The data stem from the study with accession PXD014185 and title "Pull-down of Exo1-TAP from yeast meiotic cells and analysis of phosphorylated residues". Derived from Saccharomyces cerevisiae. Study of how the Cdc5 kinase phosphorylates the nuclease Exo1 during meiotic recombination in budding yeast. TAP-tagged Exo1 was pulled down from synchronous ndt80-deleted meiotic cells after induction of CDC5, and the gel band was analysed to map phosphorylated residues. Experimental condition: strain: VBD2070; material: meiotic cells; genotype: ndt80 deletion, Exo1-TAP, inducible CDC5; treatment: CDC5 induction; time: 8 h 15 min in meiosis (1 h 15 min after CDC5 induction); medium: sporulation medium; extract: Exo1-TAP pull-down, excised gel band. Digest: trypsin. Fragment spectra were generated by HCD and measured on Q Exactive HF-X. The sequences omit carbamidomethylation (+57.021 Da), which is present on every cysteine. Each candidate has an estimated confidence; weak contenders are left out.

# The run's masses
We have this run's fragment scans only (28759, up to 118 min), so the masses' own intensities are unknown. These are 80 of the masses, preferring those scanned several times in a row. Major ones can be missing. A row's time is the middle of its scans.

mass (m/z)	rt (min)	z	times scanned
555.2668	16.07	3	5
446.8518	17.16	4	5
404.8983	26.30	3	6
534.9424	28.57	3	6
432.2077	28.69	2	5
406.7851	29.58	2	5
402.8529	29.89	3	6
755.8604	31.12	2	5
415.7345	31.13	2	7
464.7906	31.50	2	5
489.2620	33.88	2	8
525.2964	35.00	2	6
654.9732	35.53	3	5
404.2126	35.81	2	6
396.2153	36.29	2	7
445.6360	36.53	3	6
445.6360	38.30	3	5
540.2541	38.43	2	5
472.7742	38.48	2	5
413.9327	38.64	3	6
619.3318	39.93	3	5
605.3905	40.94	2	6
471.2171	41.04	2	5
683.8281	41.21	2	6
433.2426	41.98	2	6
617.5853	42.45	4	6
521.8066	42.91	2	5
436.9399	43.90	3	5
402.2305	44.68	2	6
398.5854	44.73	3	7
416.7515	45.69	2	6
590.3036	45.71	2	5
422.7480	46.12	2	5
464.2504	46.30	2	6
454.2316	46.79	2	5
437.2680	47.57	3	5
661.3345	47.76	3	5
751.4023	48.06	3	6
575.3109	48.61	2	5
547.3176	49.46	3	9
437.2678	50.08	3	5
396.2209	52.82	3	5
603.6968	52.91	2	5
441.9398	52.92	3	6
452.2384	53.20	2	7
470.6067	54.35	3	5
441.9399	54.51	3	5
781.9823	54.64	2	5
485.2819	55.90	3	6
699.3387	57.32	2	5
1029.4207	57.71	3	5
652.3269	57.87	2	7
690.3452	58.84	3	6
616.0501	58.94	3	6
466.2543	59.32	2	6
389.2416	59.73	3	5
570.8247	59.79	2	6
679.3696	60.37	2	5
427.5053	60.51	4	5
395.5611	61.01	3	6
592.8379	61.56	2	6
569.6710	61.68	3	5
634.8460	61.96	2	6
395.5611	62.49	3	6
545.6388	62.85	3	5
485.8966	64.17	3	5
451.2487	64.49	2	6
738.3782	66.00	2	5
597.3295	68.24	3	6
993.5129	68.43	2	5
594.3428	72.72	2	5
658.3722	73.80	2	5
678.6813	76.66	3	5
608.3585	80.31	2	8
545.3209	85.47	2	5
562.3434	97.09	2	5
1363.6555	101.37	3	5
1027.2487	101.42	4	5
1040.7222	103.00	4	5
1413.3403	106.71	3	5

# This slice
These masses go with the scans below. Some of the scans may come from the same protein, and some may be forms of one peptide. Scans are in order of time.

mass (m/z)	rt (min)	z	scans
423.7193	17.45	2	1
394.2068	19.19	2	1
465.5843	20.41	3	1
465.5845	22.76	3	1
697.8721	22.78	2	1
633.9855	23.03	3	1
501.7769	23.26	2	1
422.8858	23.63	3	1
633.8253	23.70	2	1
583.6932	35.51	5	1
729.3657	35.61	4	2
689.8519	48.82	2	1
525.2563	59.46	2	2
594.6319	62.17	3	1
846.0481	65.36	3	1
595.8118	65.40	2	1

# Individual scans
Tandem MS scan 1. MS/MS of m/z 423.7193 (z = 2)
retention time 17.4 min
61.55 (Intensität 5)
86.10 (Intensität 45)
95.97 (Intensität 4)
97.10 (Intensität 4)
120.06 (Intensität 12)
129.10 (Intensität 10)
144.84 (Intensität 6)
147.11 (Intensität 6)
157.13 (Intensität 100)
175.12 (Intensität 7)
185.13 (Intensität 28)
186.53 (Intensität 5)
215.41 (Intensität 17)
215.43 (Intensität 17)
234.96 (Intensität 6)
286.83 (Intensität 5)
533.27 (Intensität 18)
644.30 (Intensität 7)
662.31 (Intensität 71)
Peak assignments:
* 175.12 = y_1 +R
* 533.27 = y_4 +EQT
* 662.31 = y_5 +E
* 185.13 = b_2 +AI
* 644.30 = y_5-H2O
* 157.13 = a_2
* 86.10 = immonium L/I
Leading candidate: AIEEQTR 90%
Source protein: Uncharacterized protein YGR130C (YGR130C, P53278)

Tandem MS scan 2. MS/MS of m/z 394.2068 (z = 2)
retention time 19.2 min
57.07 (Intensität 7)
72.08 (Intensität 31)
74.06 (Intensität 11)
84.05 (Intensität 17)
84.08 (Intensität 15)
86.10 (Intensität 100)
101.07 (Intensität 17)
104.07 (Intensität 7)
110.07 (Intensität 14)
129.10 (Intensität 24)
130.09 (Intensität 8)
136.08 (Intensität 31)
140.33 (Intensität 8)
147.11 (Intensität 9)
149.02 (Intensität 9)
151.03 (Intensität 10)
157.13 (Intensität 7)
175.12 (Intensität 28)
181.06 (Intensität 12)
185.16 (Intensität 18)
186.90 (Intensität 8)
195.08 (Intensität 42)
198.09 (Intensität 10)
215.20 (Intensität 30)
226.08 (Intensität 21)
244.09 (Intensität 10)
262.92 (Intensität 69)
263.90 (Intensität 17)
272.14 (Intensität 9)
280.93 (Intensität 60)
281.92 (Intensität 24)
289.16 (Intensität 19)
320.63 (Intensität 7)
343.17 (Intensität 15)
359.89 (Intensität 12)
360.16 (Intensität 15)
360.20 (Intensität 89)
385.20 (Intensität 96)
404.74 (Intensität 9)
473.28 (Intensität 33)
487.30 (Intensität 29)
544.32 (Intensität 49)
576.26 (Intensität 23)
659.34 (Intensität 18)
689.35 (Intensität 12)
Peak assignments:
* 175.12 = y_1 +R
* 289.16 = y_2 +N
* 360.20 = y_3 +A
* 473.28 = y_4 +L
* 544.32 = y_5 +A
* 659.34 = y_6 +D
* 244.09 = b_2 +QD
* 272.14 = y_2-NH3
* 343.17 = y_3-NH3
* 226.08 = b_2-H2O
* 101.07 = a_1
* 385.20 = parent-H2O(2+)
* 84.05 = immonium Q-NH3
* 86.10 = immonium L/I
Leading candidate: QDALANR 99%
Source protein: Uncharacterized protein YGR130C (YGR130C, P53278)

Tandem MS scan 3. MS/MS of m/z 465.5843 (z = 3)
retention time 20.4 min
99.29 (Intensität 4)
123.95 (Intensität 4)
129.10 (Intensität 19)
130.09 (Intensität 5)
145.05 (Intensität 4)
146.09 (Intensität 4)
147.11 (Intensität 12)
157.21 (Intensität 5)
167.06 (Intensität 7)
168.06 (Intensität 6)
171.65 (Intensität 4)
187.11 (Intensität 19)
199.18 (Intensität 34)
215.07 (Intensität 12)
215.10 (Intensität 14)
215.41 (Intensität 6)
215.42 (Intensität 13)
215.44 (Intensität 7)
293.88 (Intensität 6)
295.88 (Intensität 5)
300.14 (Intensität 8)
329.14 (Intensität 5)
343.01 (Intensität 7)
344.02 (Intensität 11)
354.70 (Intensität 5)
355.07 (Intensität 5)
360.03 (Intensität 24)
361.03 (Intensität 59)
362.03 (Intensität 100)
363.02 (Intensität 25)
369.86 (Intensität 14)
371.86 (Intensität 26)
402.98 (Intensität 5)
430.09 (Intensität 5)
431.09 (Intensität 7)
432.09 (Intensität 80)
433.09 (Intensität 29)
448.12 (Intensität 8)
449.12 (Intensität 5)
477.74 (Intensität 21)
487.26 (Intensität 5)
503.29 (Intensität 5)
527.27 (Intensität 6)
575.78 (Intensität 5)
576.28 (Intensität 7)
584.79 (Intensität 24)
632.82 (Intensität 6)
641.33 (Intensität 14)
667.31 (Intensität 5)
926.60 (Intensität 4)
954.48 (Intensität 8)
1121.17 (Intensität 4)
Peak assignments:
* 147.11 = y_1 +K
* 503.29 = y_4 +NNK
* 954.48 = y_8
* 477.74 = y_8(2+)
* 527.27 = y_9(2+) +V
* 584.79 = y_10(2+) +D
* 641.33 = y_11(2+) +I
* 129.10 = y_1-H2O
* 130.09 = y_1-NH3
* 575.78 = y_10-H2O(2+)
* 576.28 = y_10-NH3(2+)
* 632.82 = y_11-NH3(2+)
* 199.18 = a_2
Leading candidate: IIDVNAEHNNKK 99%
Source protein: Uncharacterized protein YGR130C (YGR130C, P53278)

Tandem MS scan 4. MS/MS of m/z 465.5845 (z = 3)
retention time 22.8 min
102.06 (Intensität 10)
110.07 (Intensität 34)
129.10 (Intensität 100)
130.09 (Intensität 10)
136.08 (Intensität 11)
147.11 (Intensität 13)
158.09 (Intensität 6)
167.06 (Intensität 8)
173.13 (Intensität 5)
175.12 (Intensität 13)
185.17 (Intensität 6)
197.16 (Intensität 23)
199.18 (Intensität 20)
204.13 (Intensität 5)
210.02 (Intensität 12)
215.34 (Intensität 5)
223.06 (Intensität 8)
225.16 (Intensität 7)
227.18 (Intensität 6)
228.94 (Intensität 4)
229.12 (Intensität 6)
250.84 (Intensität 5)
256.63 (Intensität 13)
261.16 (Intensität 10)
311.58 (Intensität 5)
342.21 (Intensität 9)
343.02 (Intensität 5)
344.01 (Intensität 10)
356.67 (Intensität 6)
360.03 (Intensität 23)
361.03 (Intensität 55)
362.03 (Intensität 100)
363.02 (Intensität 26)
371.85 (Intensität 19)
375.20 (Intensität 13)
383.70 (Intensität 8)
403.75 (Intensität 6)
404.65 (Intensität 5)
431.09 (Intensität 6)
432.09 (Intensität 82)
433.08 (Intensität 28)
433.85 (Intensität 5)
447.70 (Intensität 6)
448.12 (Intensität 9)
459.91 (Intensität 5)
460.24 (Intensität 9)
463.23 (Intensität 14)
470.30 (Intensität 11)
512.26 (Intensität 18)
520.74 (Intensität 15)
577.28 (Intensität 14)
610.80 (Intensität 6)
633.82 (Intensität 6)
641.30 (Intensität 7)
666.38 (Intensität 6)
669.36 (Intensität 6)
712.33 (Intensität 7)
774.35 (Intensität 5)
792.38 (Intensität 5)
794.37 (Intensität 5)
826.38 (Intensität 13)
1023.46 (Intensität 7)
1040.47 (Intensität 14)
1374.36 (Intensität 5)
Peak assignments:
* 147.11 = y_1 +K
* 261.16 = y_2 +N
* 375.20 = y_3 +N
* 512.26 = y_4 +H
* 256.63 = y_4(2+)
* 641.30 = y_5 +E
* 712.33 = y_6 +A
* 356.67 = y_6(2+)
* 826.38 = y_7 +N
* 463.23 = y_8(2+) +V
* 1040.47 = y_9 +D
* 520.74 = y_9(2+)
* 577.28 = y_10(2+) +I
* 633.82 = y_11(2+) +I
* 470.30 = b_4
* 342.21 = b_6(2+) +VN
* 129.10 = y_1-H2O
* 130.09 = y_1-NH3
* 1023.46 = y_9-NH3
* 225.16 = b_2-NH3
* 666.38 = b_6-NH3
* 459.91 = parent-NH3(3+)
* 102.06 = immonium E
* 110.07 = immonium H
Leading candidate: KIIDVNAEHNNK 99%
Source protein: Uncharacterized protein YGR130C (YGR130C, P53278)

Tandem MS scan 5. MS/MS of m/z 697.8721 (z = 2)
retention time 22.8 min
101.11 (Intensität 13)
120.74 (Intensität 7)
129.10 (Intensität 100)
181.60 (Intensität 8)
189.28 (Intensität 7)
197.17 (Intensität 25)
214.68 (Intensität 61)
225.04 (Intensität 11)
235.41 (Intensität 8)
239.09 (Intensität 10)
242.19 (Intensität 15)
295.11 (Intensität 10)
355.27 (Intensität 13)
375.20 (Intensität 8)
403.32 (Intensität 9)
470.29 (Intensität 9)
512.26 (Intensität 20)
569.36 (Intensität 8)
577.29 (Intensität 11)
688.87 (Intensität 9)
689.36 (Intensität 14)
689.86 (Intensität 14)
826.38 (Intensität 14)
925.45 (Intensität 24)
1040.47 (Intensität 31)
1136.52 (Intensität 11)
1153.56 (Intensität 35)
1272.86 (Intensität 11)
The same neutral mass as scan 4, in a different charge state and at about the same time. Recurring here: that scan's b_4, y_3, y_4, y_7, y_9 and y_10(2+).
Peak assignments:
* 375.20 = y_3 +NNK
* 512.26 = y_4 +H
* 826.38 = y_7 +NAE
* 925.45 = y_8 +V
* 1040.47 = y_9 +D
* 1153.56 = y_10 +I
* 577.29 = y_10(2+)
* 242.19 = b_2 +KI
* 355.27 = b_3 +I
* 470.29 = b_4 +D
* 569.36 = b_5 +V
* 129.10 = y_1-H2O
* 1136.52 = y_10-NH3
* 101.11 = a_1
* 688.87 = parent-H2O(2+)
* 689.36 = parent-NH3(2+)
* 689.86 = parent-NH3(2+)+i
Leading candidate: KIIDVNAEHNNK 99%
Source protein: Uncharacterized protein YGR130C (YGR130C, P53278)

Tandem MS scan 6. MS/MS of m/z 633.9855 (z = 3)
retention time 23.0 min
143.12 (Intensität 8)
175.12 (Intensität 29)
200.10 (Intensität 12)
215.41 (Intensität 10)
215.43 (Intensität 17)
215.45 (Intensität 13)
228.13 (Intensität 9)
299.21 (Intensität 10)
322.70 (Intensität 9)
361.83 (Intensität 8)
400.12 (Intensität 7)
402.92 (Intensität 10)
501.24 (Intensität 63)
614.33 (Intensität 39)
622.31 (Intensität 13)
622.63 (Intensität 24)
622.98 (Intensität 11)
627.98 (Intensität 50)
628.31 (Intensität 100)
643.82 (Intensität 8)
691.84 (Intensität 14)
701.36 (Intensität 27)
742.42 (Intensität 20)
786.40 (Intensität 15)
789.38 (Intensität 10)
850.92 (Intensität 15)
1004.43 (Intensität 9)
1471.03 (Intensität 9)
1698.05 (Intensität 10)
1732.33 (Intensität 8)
Peak assignments:
* 175.12 = y_1 +R
* 501.24 = y_4 +PND
* 614.33 = y_5 +I
* 742.42 = y_6 +K
* 701.36 = y_12(2+)
* 786.40 = y_14(2+) +GI
* 850.92 = y_15(2+) +E
* 200.10 = b_2 +QA
* 643.82 = b_12(2+)
* 1004.43 = b_10-NH3
* 691.84 = b_13-NH3(2+)
* 627.98 = parent-H2O(3+)
* 628.31 = parent-NH3(3+)
Leading candidate: QAEGIHAAENHKIPNDR 90%
Source protein: Uncharacterized protein YGR130C (YGR130C, P53278)

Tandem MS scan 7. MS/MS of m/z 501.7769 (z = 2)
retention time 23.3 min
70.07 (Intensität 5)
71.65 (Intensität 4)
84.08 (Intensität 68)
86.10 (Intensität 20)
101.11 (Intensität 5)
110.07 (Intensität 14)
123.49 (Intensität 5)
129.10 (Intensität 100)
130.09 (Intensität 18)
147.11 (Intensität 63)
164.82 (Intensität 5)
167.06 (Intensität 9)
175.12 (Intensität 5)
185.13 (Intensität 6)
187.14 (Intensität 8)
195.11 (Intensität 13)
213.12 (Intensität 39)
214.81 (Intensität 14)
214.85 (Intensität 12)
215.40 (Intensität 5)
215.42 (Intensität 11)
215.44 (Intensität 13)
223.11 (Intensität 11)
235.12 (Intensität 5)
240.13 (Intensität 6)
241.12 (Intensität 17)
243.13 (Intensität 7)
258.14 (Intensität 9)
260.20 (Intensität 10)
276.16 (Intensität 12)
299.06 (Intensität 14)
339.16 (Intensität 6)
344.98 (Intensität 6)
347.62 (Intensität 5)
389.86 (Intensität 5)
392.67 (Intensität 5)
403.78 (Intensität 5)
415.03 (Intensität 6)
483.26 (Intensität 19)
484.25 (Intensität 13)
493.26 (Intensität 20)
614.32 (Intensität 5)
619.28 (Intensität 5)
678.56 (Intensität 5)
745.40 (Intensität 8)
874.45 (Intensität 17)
Peak assignments:
* 147.11 = y_1 +K
* 276.16 = y_2 +E
* 745.40 = y_6
* 874.45 = y_7 +E
* 258.14 = b_2 +KE
* 614.32 = b_5 +ENL
* 129.10 = y_1-H2O
* 130.09 = y_1-NH3
* 240.13 = b_2-H2O
* 241.12 = b_2-NH3
* 101.11 = a_1
* 493.26 = parent-NH3(2+)
* 84.08 = immonium K-NH3
* 86.10 = immonium L/I
Leading candidate: KEENLLEK 98%
Source protein: Uncharacterized protein YGR130C (YGR130C, P53278)

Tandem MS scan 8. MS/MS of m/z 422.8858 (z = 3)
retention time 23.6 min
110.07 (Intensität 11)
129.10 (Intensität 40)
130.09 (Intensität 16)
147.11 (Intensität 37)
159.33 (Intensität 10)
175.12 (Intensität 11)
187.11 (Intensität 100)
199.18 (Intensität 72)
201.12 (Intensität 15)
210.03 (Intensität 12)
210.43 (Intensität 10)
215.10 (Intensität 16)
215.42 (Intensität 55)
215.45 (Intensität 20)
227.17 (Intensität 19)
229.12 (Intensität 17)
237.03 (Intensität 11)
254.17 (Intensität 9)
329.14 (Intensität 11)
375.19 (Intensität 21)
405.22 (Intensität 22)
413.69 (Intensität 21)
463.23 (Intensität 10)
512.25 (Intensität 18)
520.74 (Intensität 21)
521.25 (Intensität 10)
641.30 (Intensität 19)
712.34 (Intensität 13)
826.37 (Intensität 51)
Against scan 5, the neutral mass is about 128.09 Da lighter. The peaks in common include that scan's y_3, y_4 and y_7. Moved by the same mass: that scan's b_3 to 227.17 (b_2 here).
Peak assignments:
* 147.11 = y_1 +K
* 375.19 = y_3 +NN
* 512.25 = y_4 +H
* 641.30 = y_5 +E
* 712.34 = y_6 +A
* 826.37 = y_7 +N
* 413.69 = y_7(2+)
* 463.23 = y_8(2+) +V
* 520.74 = y_9(2+) +D
* 227.17 = b_2 +II
* 129.10 = y_1-H2O
* 130.09 = y_1-NH3
* 199.18 = a_2
* 187.11 = internal DV-CO
* 201.12 = internal ID-CO
* 215.10 = internal DV
* 229.12 = internal ID
* 329.14 = internal DVN
* 110.07 = immonium H
Leading candidate: IIDVNAEHNNK 99%
Source protein: Uncharacterized protein YGR130C (YGR130C, P53278)

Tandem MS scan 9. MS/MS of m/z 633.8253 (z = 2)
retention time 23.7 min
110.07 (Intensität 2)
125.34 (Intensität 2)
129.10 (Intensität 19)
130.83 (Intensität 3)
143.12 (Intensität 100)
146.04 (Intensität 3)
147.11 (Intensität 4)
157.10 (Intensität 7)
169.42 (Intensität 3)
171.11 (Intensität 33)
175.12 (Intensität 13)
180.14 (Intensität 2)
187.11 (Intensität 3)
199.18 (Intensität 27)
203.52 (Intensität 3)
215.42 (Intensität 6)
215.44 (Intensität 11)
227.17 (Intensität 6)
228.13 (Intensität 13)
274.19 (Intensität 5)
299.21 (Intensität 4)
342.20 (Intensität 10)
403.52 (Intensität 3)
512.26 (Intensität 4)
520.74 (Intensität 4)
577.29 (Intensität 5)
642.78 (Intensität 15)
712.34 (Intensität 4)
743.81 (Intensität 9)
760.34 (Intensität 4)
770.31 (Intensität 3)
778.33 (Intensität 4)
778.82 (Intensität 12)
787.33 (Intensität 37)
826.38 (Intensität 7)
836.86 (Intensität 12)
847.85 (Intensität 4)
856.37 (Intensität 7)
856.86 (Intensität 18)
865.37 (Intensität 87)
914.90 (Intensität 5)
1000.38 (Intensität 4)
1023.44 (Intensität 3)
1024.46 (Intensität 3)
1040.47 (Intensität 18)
Same neutral mass as scan 8, in a different charge state and at about the same time. The peaks in common include that scan's b_2, y_1, y_4, y_6, y_7 and y_9(2+).
Peak assignments:
* 147.11 = y_1 +K
* 512.26 = y_4 +HNN
* 712.34 = y_6 +AE
* 826.38 = y_7 +N
* 1040.47 = y_9 +DV
* 520.74 = y_9(2+)
* 577.29 = y_10(2+) +I
* 227.17 = b_2 +II
* 342.20 = b_3 +D
* 129.10 = y_1-H2O
* 1023.44 = y_9-NH3
* 199.18 = a_2
* 110.07 = immonium H
Leading candidate: IIDVNAEHNNK 99%
Source protein: Uncharacterized protein YGR130C (YGR130C, P53278)

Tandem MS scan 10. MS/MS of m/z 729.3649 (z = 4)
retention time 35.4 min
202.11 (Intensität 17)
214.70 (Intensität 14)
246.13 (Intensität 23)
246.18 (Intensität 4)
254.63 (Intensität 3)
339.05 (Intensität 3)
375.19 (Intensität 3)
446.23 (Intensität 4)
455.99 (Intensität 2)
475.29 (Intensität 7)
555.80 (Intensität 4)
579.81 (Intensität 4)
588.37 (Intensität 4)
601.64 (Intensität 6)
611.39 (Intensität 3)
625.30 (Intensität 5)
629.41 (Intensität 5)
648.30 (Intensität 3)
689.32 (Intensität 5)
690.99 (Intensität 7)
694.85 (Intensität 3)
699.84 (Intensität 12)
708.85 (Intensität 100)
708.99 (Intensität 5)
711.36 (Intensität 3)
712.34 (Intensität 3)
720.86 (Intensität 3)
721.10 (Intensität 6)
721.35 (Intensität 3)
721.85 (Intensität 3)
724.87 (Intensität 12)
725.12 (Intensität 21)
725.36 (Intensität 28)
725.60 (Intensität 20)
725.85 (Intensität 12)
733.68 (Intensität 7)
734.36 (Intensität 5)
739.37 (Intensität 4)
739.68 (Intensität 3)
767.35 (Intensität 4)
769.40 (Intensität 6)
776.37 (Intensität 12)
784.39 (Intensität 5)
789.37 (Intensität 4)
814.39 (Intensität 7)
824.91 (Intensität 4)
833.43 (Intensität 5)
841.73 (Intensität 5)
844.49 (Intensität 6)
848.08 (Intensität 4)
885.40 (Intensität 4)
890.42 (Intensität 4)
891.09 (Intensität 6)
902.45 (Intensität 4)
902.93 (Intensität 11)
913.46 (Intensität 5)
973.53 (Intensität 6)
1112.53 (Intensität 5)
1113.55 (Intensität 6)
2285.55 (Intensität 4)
Peak assignments:
* 246.18 = y_2 +VK
* 475.29 = y_4 +TQ
* 588.37 = y_5 +I
* 844.49 = y_7 +QQ
* 973.53 = y_8 +E
* 555.80 = y_9(2+) +H
* 769.40 = y_13(2+)
* 833.43 = y_14(2+) +Q
* 601.64 = y_15(3+) +H
* 784.39 = b_6
* 1112.53 = b_9 +EQA
* 625.30 = b_10(2+) +H
* 689.32 = b_11(2+) +Q
* 902.93 = b_15(2+)
* 690.99 = b_17(3+) +HE
* 733.68 = b_18(3+) +Q
* 776.37 = b_19(3+) +Q
* 890.42 = b_22(3+) +ITQ
* 725.36 = y_12-NH3(2+)
* 824.91 = y_14-NH3(2+)
* 724.87 = parent-H2O(4+)
* 725.12 = parent-NH3(4+)
Leading candidate: QRQELEEQAHQAQLDHEQQITQVK 90%
Source protein: Uncharacterized protein YGR130C (YGR130C, P53278)

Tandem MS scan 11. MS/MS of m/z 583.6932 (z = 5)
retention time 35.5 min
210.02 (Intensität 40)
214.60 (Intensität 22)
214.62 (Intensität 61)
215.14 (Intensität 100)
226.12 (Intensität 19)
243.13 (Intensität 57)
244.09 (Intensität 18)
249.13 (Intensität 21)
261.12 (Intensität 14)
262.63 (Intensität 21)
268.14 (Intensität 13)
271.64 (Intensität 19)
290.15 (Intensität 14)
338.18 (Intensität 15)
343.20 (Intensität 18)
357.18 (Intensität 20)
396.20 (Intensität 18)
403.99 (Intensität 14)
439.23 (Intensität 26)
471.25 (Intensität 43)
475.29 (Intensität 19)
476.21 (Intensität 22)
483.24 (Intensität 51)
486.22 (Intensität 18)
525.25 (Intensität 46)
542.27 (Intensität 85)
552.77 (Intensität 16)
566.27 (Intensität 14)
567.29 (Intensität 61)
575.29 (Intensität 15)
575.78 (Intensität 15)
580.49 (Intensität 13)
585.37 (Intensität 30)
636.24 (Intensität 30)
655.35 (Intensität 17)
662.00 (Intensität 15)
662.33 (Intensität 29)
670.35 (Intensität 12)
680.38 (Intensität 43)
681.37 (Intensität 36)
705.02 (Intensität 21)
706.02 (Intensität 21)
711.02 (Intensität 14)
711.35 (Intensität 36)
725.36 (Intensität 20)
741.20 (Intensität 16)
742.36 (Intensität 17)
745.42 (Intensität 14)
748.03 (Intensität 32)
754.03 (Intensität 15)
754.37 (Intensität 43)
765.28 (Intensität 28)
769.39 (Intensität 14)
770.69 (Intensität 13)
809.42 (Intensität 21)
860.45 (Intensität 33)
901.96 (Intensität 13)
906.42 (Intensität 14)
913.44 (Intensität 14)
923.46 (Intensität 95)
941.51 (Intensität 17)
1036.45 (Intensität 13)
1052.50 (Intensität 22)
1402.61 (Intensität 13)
Peak assignments:
* 475.29 = y_4
* 769.39 = y_13(2+)
* 901.96 = y_15(2+) +HQ
* 711.02 = y_18(3+) +EQA
* 754.03 = y_19(3+) +E
* 542.27 = b_4
* 271.64 = b_4(2+)
* 655.35 = b_5 +L
* 913.44 = b_7 +EE
* 923.46 = b_23(3+)
* 725.36 = y_12-NH3(2+)
* 268.14 = b_2-NH3
* 396.20 = b_3-NH3
* 525.25 = b_4-NH3
* 262.63 = b_4-H2O(2+)
* 343.20 = internal QIT
* 357.18 = internal QLD
* 471.25 = internal QQIT
Leading candidate: QRQELEEQAHQAQLDHEQQITQVK 90%
Source protein: Uncharacterized protein YGR130C (YGR130C, P53278)

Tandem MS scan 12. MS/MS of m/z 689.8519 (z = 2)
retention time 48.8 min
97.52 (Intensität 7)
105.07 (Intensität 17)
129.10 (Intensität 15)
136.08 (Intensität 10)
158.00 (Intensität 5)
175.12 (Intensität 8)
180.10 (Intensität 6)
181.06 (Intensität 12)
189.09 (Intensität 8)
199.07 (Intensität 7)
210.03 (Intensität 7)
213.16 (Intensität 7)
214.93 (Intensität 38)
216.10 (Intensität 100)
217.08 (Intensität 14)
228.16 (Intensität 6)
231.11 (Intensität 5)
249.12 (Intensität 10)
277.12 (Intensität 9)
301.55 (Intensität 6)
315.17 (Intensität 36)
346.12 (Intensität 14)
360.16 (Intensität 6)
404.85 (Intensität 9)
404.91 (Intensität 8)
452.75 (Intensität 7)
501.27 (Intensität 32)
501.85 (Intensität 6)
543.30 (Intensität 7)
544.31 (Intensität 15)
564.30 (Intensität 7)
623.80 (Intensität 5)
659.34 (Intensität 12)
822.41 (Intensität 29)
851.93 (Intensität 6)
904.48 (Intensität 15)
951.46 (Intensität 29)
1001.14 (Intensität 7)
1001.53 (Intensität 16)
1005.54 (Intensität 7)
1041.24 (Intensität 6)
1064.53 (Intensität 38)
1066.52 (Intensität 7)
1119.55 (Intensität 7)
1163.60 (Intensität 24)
Peak assignments:
* 175.12 = y_1 +R
* 544.31 = y_4 +LQQ
* 659.34 = y_5 +D
* 822.41 = y_6 +Y
* 951.46 = y_7 +E
* 1064.53 = y_8 +L
* 1163.60 = y_9 +V
* 216.10 = b_2 +SQ
* 315.17 = b_3 +V
* 199.07 = b_2-NH3
* 213.16 = internal VL
* 136.08 = immonium Y
Leading candidate: SQVLEYDLQQR 99%
Source protein: Inositol-3-phosphate synthase (INO1, P11986)

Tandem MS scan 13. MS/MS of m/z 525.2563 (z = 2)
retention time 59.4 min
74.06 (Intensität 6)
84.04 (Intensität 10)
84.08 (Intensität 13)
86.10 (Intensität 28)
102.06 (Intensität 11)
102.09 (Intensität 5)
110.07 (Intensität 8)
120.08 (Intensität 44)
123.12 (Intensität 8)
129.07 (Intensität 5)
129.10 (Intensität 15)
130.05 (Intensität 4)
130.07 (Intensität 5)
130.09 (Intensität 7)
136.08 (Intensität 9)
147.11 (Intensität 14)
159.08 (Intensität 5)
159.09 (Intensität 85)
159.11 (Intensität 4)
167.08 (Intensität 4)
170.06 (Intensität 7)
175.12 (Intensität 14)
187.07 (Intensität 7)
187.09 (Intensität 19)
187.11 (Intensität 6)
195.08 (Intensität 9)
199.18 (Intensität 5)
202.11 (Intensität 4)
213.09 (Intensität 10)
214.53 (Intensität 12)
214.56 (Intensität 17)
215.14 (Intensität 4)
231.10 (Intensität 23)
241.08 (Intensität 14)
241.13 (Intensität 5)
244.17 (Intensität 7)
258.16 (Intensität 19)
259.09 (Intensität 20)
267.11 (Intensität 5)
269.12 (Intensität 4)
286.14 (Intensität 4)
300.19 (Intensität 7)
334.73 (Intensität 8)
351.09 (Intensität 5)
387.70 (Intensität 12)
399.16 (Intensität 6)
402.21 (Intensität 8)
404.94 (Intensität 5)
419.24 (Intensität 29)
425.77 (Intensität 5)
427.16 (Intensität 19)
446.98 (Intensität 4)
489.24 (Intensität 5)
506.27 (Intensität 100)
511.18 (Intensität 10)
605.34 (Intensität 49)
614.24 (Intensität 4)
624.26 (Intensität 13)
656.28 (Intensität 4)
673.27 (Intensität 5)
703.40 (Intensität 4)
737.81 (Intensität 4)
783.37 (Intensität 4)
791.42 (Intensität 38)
Peak assignments:
* 175.12 = y_1 +R
* 419.24 = y_3 +PF
* 506.27 = y_4 +S
* 605.34 = y_5 +V
* 791.42 = y_6 +W
* 259.09 = b_2 +EE
* 402.21 = y_3-NH3
* 489.24 = y_4-NH3
* 387.70 = y_6-NH3(2+)
* 241.08 = b_2-H2O
* 427.16 = b_3-H2O
* 102.06 = a_1
* 231.10 = a_2
* 187.11 = internal VS
* 84.04 = immonium E-H2O
* 120.08 = immonium F
* 159.09 = immonium W
Leading candidate: EEWVSPFR 99%
Source protein: Uncharacterized protein YGR130C (YGR130C, P53278)

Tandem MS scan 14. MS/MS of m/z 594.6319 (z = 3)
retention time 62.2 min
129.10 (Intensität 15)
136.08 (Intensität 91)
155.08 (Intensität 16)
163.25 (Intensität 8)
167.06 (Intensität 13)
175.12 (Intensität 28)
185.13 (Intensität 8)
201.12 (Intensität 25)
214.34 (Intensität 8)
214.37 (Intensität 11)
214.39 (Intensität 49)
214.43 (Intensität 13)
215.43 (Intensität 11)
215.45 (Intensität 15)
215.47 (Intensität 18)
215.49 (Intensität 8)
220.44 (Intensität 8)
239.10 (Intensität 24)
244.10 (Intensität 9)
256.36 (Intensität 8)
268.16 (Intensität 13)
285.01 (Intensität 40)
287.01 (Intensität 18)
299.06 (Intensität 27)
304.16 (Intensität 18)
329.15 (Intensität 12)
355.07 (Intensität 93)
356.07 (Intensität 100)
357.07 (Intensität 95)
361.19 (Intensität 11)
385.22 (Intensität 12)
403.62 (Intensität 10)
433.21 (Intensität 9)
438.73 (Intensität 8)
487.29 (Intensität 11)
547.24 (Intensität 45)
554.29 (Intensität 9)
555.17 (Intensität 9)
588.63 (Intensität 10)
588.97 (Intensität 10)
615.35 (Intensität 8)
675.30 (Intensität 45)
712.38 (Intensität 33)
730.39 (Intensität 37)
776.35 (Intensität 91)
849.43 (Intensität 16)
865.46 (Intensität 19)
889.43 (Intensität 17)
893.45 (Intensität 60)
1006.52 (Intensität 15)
Peak assignments:
* 175.12 = y_1 +R
* 304.16 = y_2 +E
* 433.21 = y_3 +E
* 547.24 = y_4 +N
* 675.30 = y_5 +Q
* 776.35 = y_6 +T
* 889.43 = y_7 +L
* 385.22 = b_3 +DIR
* 730.39 = b_6 +FPT
* 893.45 = b_7 +Y
* 1006.52 = b_8 +L
* 554.29 = b_9(2+) +T
* 329.15 = y_5-H2O(2+)
* 712.38 = b_6-H2O
* 201.12 = a_2
* 865.46 = a_7
* 588.63 = parent-H2O(3+)
* 136.08 = immonium Y
Leading candidate: DIRFPTYLTQNEER 99%
Source protein: Uncharacterized protein YGR130C (YGR130C, P53278)

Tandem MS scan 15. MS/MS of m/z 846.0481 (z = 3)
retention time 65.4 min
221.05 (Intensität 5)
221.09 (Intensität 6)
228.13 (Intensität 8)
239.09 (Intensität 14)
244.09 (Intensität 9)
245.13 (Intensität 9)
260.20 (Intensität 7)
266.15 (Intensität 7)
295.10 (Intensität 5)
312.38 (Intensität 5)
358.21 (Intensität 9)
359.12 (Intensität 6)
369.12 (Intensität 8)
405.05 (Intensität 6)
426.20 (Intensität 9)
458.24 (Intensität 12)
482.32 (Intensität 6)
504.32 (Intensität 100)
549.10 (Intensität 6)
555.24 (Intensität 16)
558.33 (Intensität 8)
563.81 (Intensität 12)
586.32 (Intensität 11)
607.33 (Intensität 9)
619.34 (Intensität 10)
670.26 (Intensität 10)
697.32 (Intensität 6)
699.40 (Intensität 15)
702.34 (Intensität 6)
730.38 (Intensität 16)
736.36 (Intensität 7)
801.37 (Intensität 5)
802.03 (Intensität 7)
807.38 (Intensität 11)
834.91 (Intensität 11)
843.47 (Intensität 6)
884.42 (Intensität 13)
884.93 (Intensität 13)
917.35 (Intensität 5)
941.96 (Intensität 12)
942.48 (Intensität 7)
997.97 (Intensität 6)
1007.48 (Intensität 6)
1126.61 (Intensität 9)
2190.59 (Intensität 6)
Peak assignments: no ion series assigned
Leading candidate: unidentified

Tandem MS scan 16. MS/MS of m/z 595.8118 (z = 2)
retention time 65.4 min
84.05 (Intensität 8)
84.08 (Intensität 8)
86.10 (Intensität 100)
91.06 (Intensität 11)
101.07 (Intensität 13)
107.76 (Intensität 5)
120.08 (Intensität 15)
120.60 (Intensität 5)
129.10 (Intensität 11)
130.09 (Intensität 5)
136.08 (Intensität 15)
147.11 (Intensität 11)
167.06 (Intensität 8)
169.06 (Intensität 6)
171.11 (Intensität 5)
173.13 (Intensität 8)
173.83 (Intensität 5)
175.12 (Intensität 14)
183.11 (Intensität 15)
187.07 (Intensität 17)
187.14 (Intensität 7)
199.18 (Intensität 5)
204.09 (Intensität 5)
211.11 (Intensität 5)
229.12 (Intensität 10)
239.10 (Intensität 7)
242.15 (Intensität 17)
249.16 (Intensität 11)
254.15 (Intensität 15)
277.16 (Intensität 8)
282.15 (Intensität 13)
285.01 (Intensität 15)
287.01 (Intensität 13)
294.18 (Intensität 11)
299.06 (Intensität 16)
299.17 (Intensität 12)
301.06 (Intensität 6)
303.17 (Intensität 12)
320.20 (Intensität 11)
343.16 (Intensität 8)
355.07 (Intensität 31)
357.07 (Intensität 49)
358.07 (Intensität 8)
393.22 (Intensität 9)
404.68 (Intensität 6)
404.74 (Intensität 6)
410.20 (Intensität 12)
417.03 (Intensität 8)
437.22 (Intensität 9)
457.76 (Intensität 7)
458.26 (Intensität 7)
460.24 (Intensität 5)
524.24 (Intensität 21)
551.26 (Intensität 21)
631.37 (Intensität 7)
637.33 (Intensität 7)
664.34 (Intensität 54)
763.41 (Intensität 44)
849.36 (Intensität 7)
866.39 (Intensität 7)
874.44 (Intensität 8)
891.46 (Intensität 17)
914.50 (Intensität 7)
Peak assignments:
* 175.12 = y_1 +R
* 437.22 = y_3 +FD
* 551.26 = y_4 +N
* 664.34 = y_5 +L
* 763.41 = y_6 +V
* 891.46 = y_7 +Q
* 187.07 = b_2 +EG
* 874.44 = y_7-NH3
* 169.06 = b_2-H2O
* 282.15 = b_3-H2O
* 410.20 = b_4-H2O
* 299.17 = internal GLQ
* 84.05 = immonium E-H2O
* 86.10 = immonium L/I
* 101.07 = immonium Q
* 120.08 = immonium F
Leading candidate: EGLQVLNFDR 99%
Source protein: ATP-dependent DNA helicase PIF1 (PIF1, P07271)

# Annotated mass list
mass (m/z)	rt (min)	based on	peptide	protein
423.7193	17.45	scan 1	AIEEQTR	YGR130C
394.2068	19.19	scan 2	QDALANR	YGR130C
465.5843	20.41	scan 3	IIDVNAEHNNKK	YGR130C
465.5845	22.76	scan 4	KIIDVNAEHNNK	YGR130C
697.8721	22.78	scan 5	KIIDVNAEHNNK	YGR130C
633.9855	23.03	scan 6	QAEGIHAAENHKIPNDR	YGR130C
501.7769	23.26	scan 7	KEENLLEK	YGR130C
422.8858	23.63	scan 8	IIDVNAEHNNK	YGR130C
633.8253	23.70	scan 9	IIDVNAEHNNK	YGR130C
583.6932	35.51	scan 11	QRQELEEQAHQAQLDHEQQITQVK	YGR130C
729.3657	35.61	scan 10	QRQELEEQAHQAQLDHEQQITQVK	YGR130C
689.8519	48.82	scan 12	SQVLEYDLQQR	INO1
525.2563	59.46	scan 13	EEWVSPFR	YGR130C
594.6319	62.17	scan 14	DIRFPTYLTQNEER	YGR130C
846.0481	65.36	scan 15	unknown	-
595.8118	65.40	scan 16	EGLQVLNFDR	PIF1

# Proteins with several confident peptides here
- Scans 1, 2, 3, 4, 5, 6, 7, 8, 9, 10, 11, 13 and 14: 10 peptides of Uncharacterized protein YGR130C (YGR130C, P53278). These scans cover residues 51-65, 111-124, 493-505, 682-713, 749-755 and 774-790 of its 816 residues.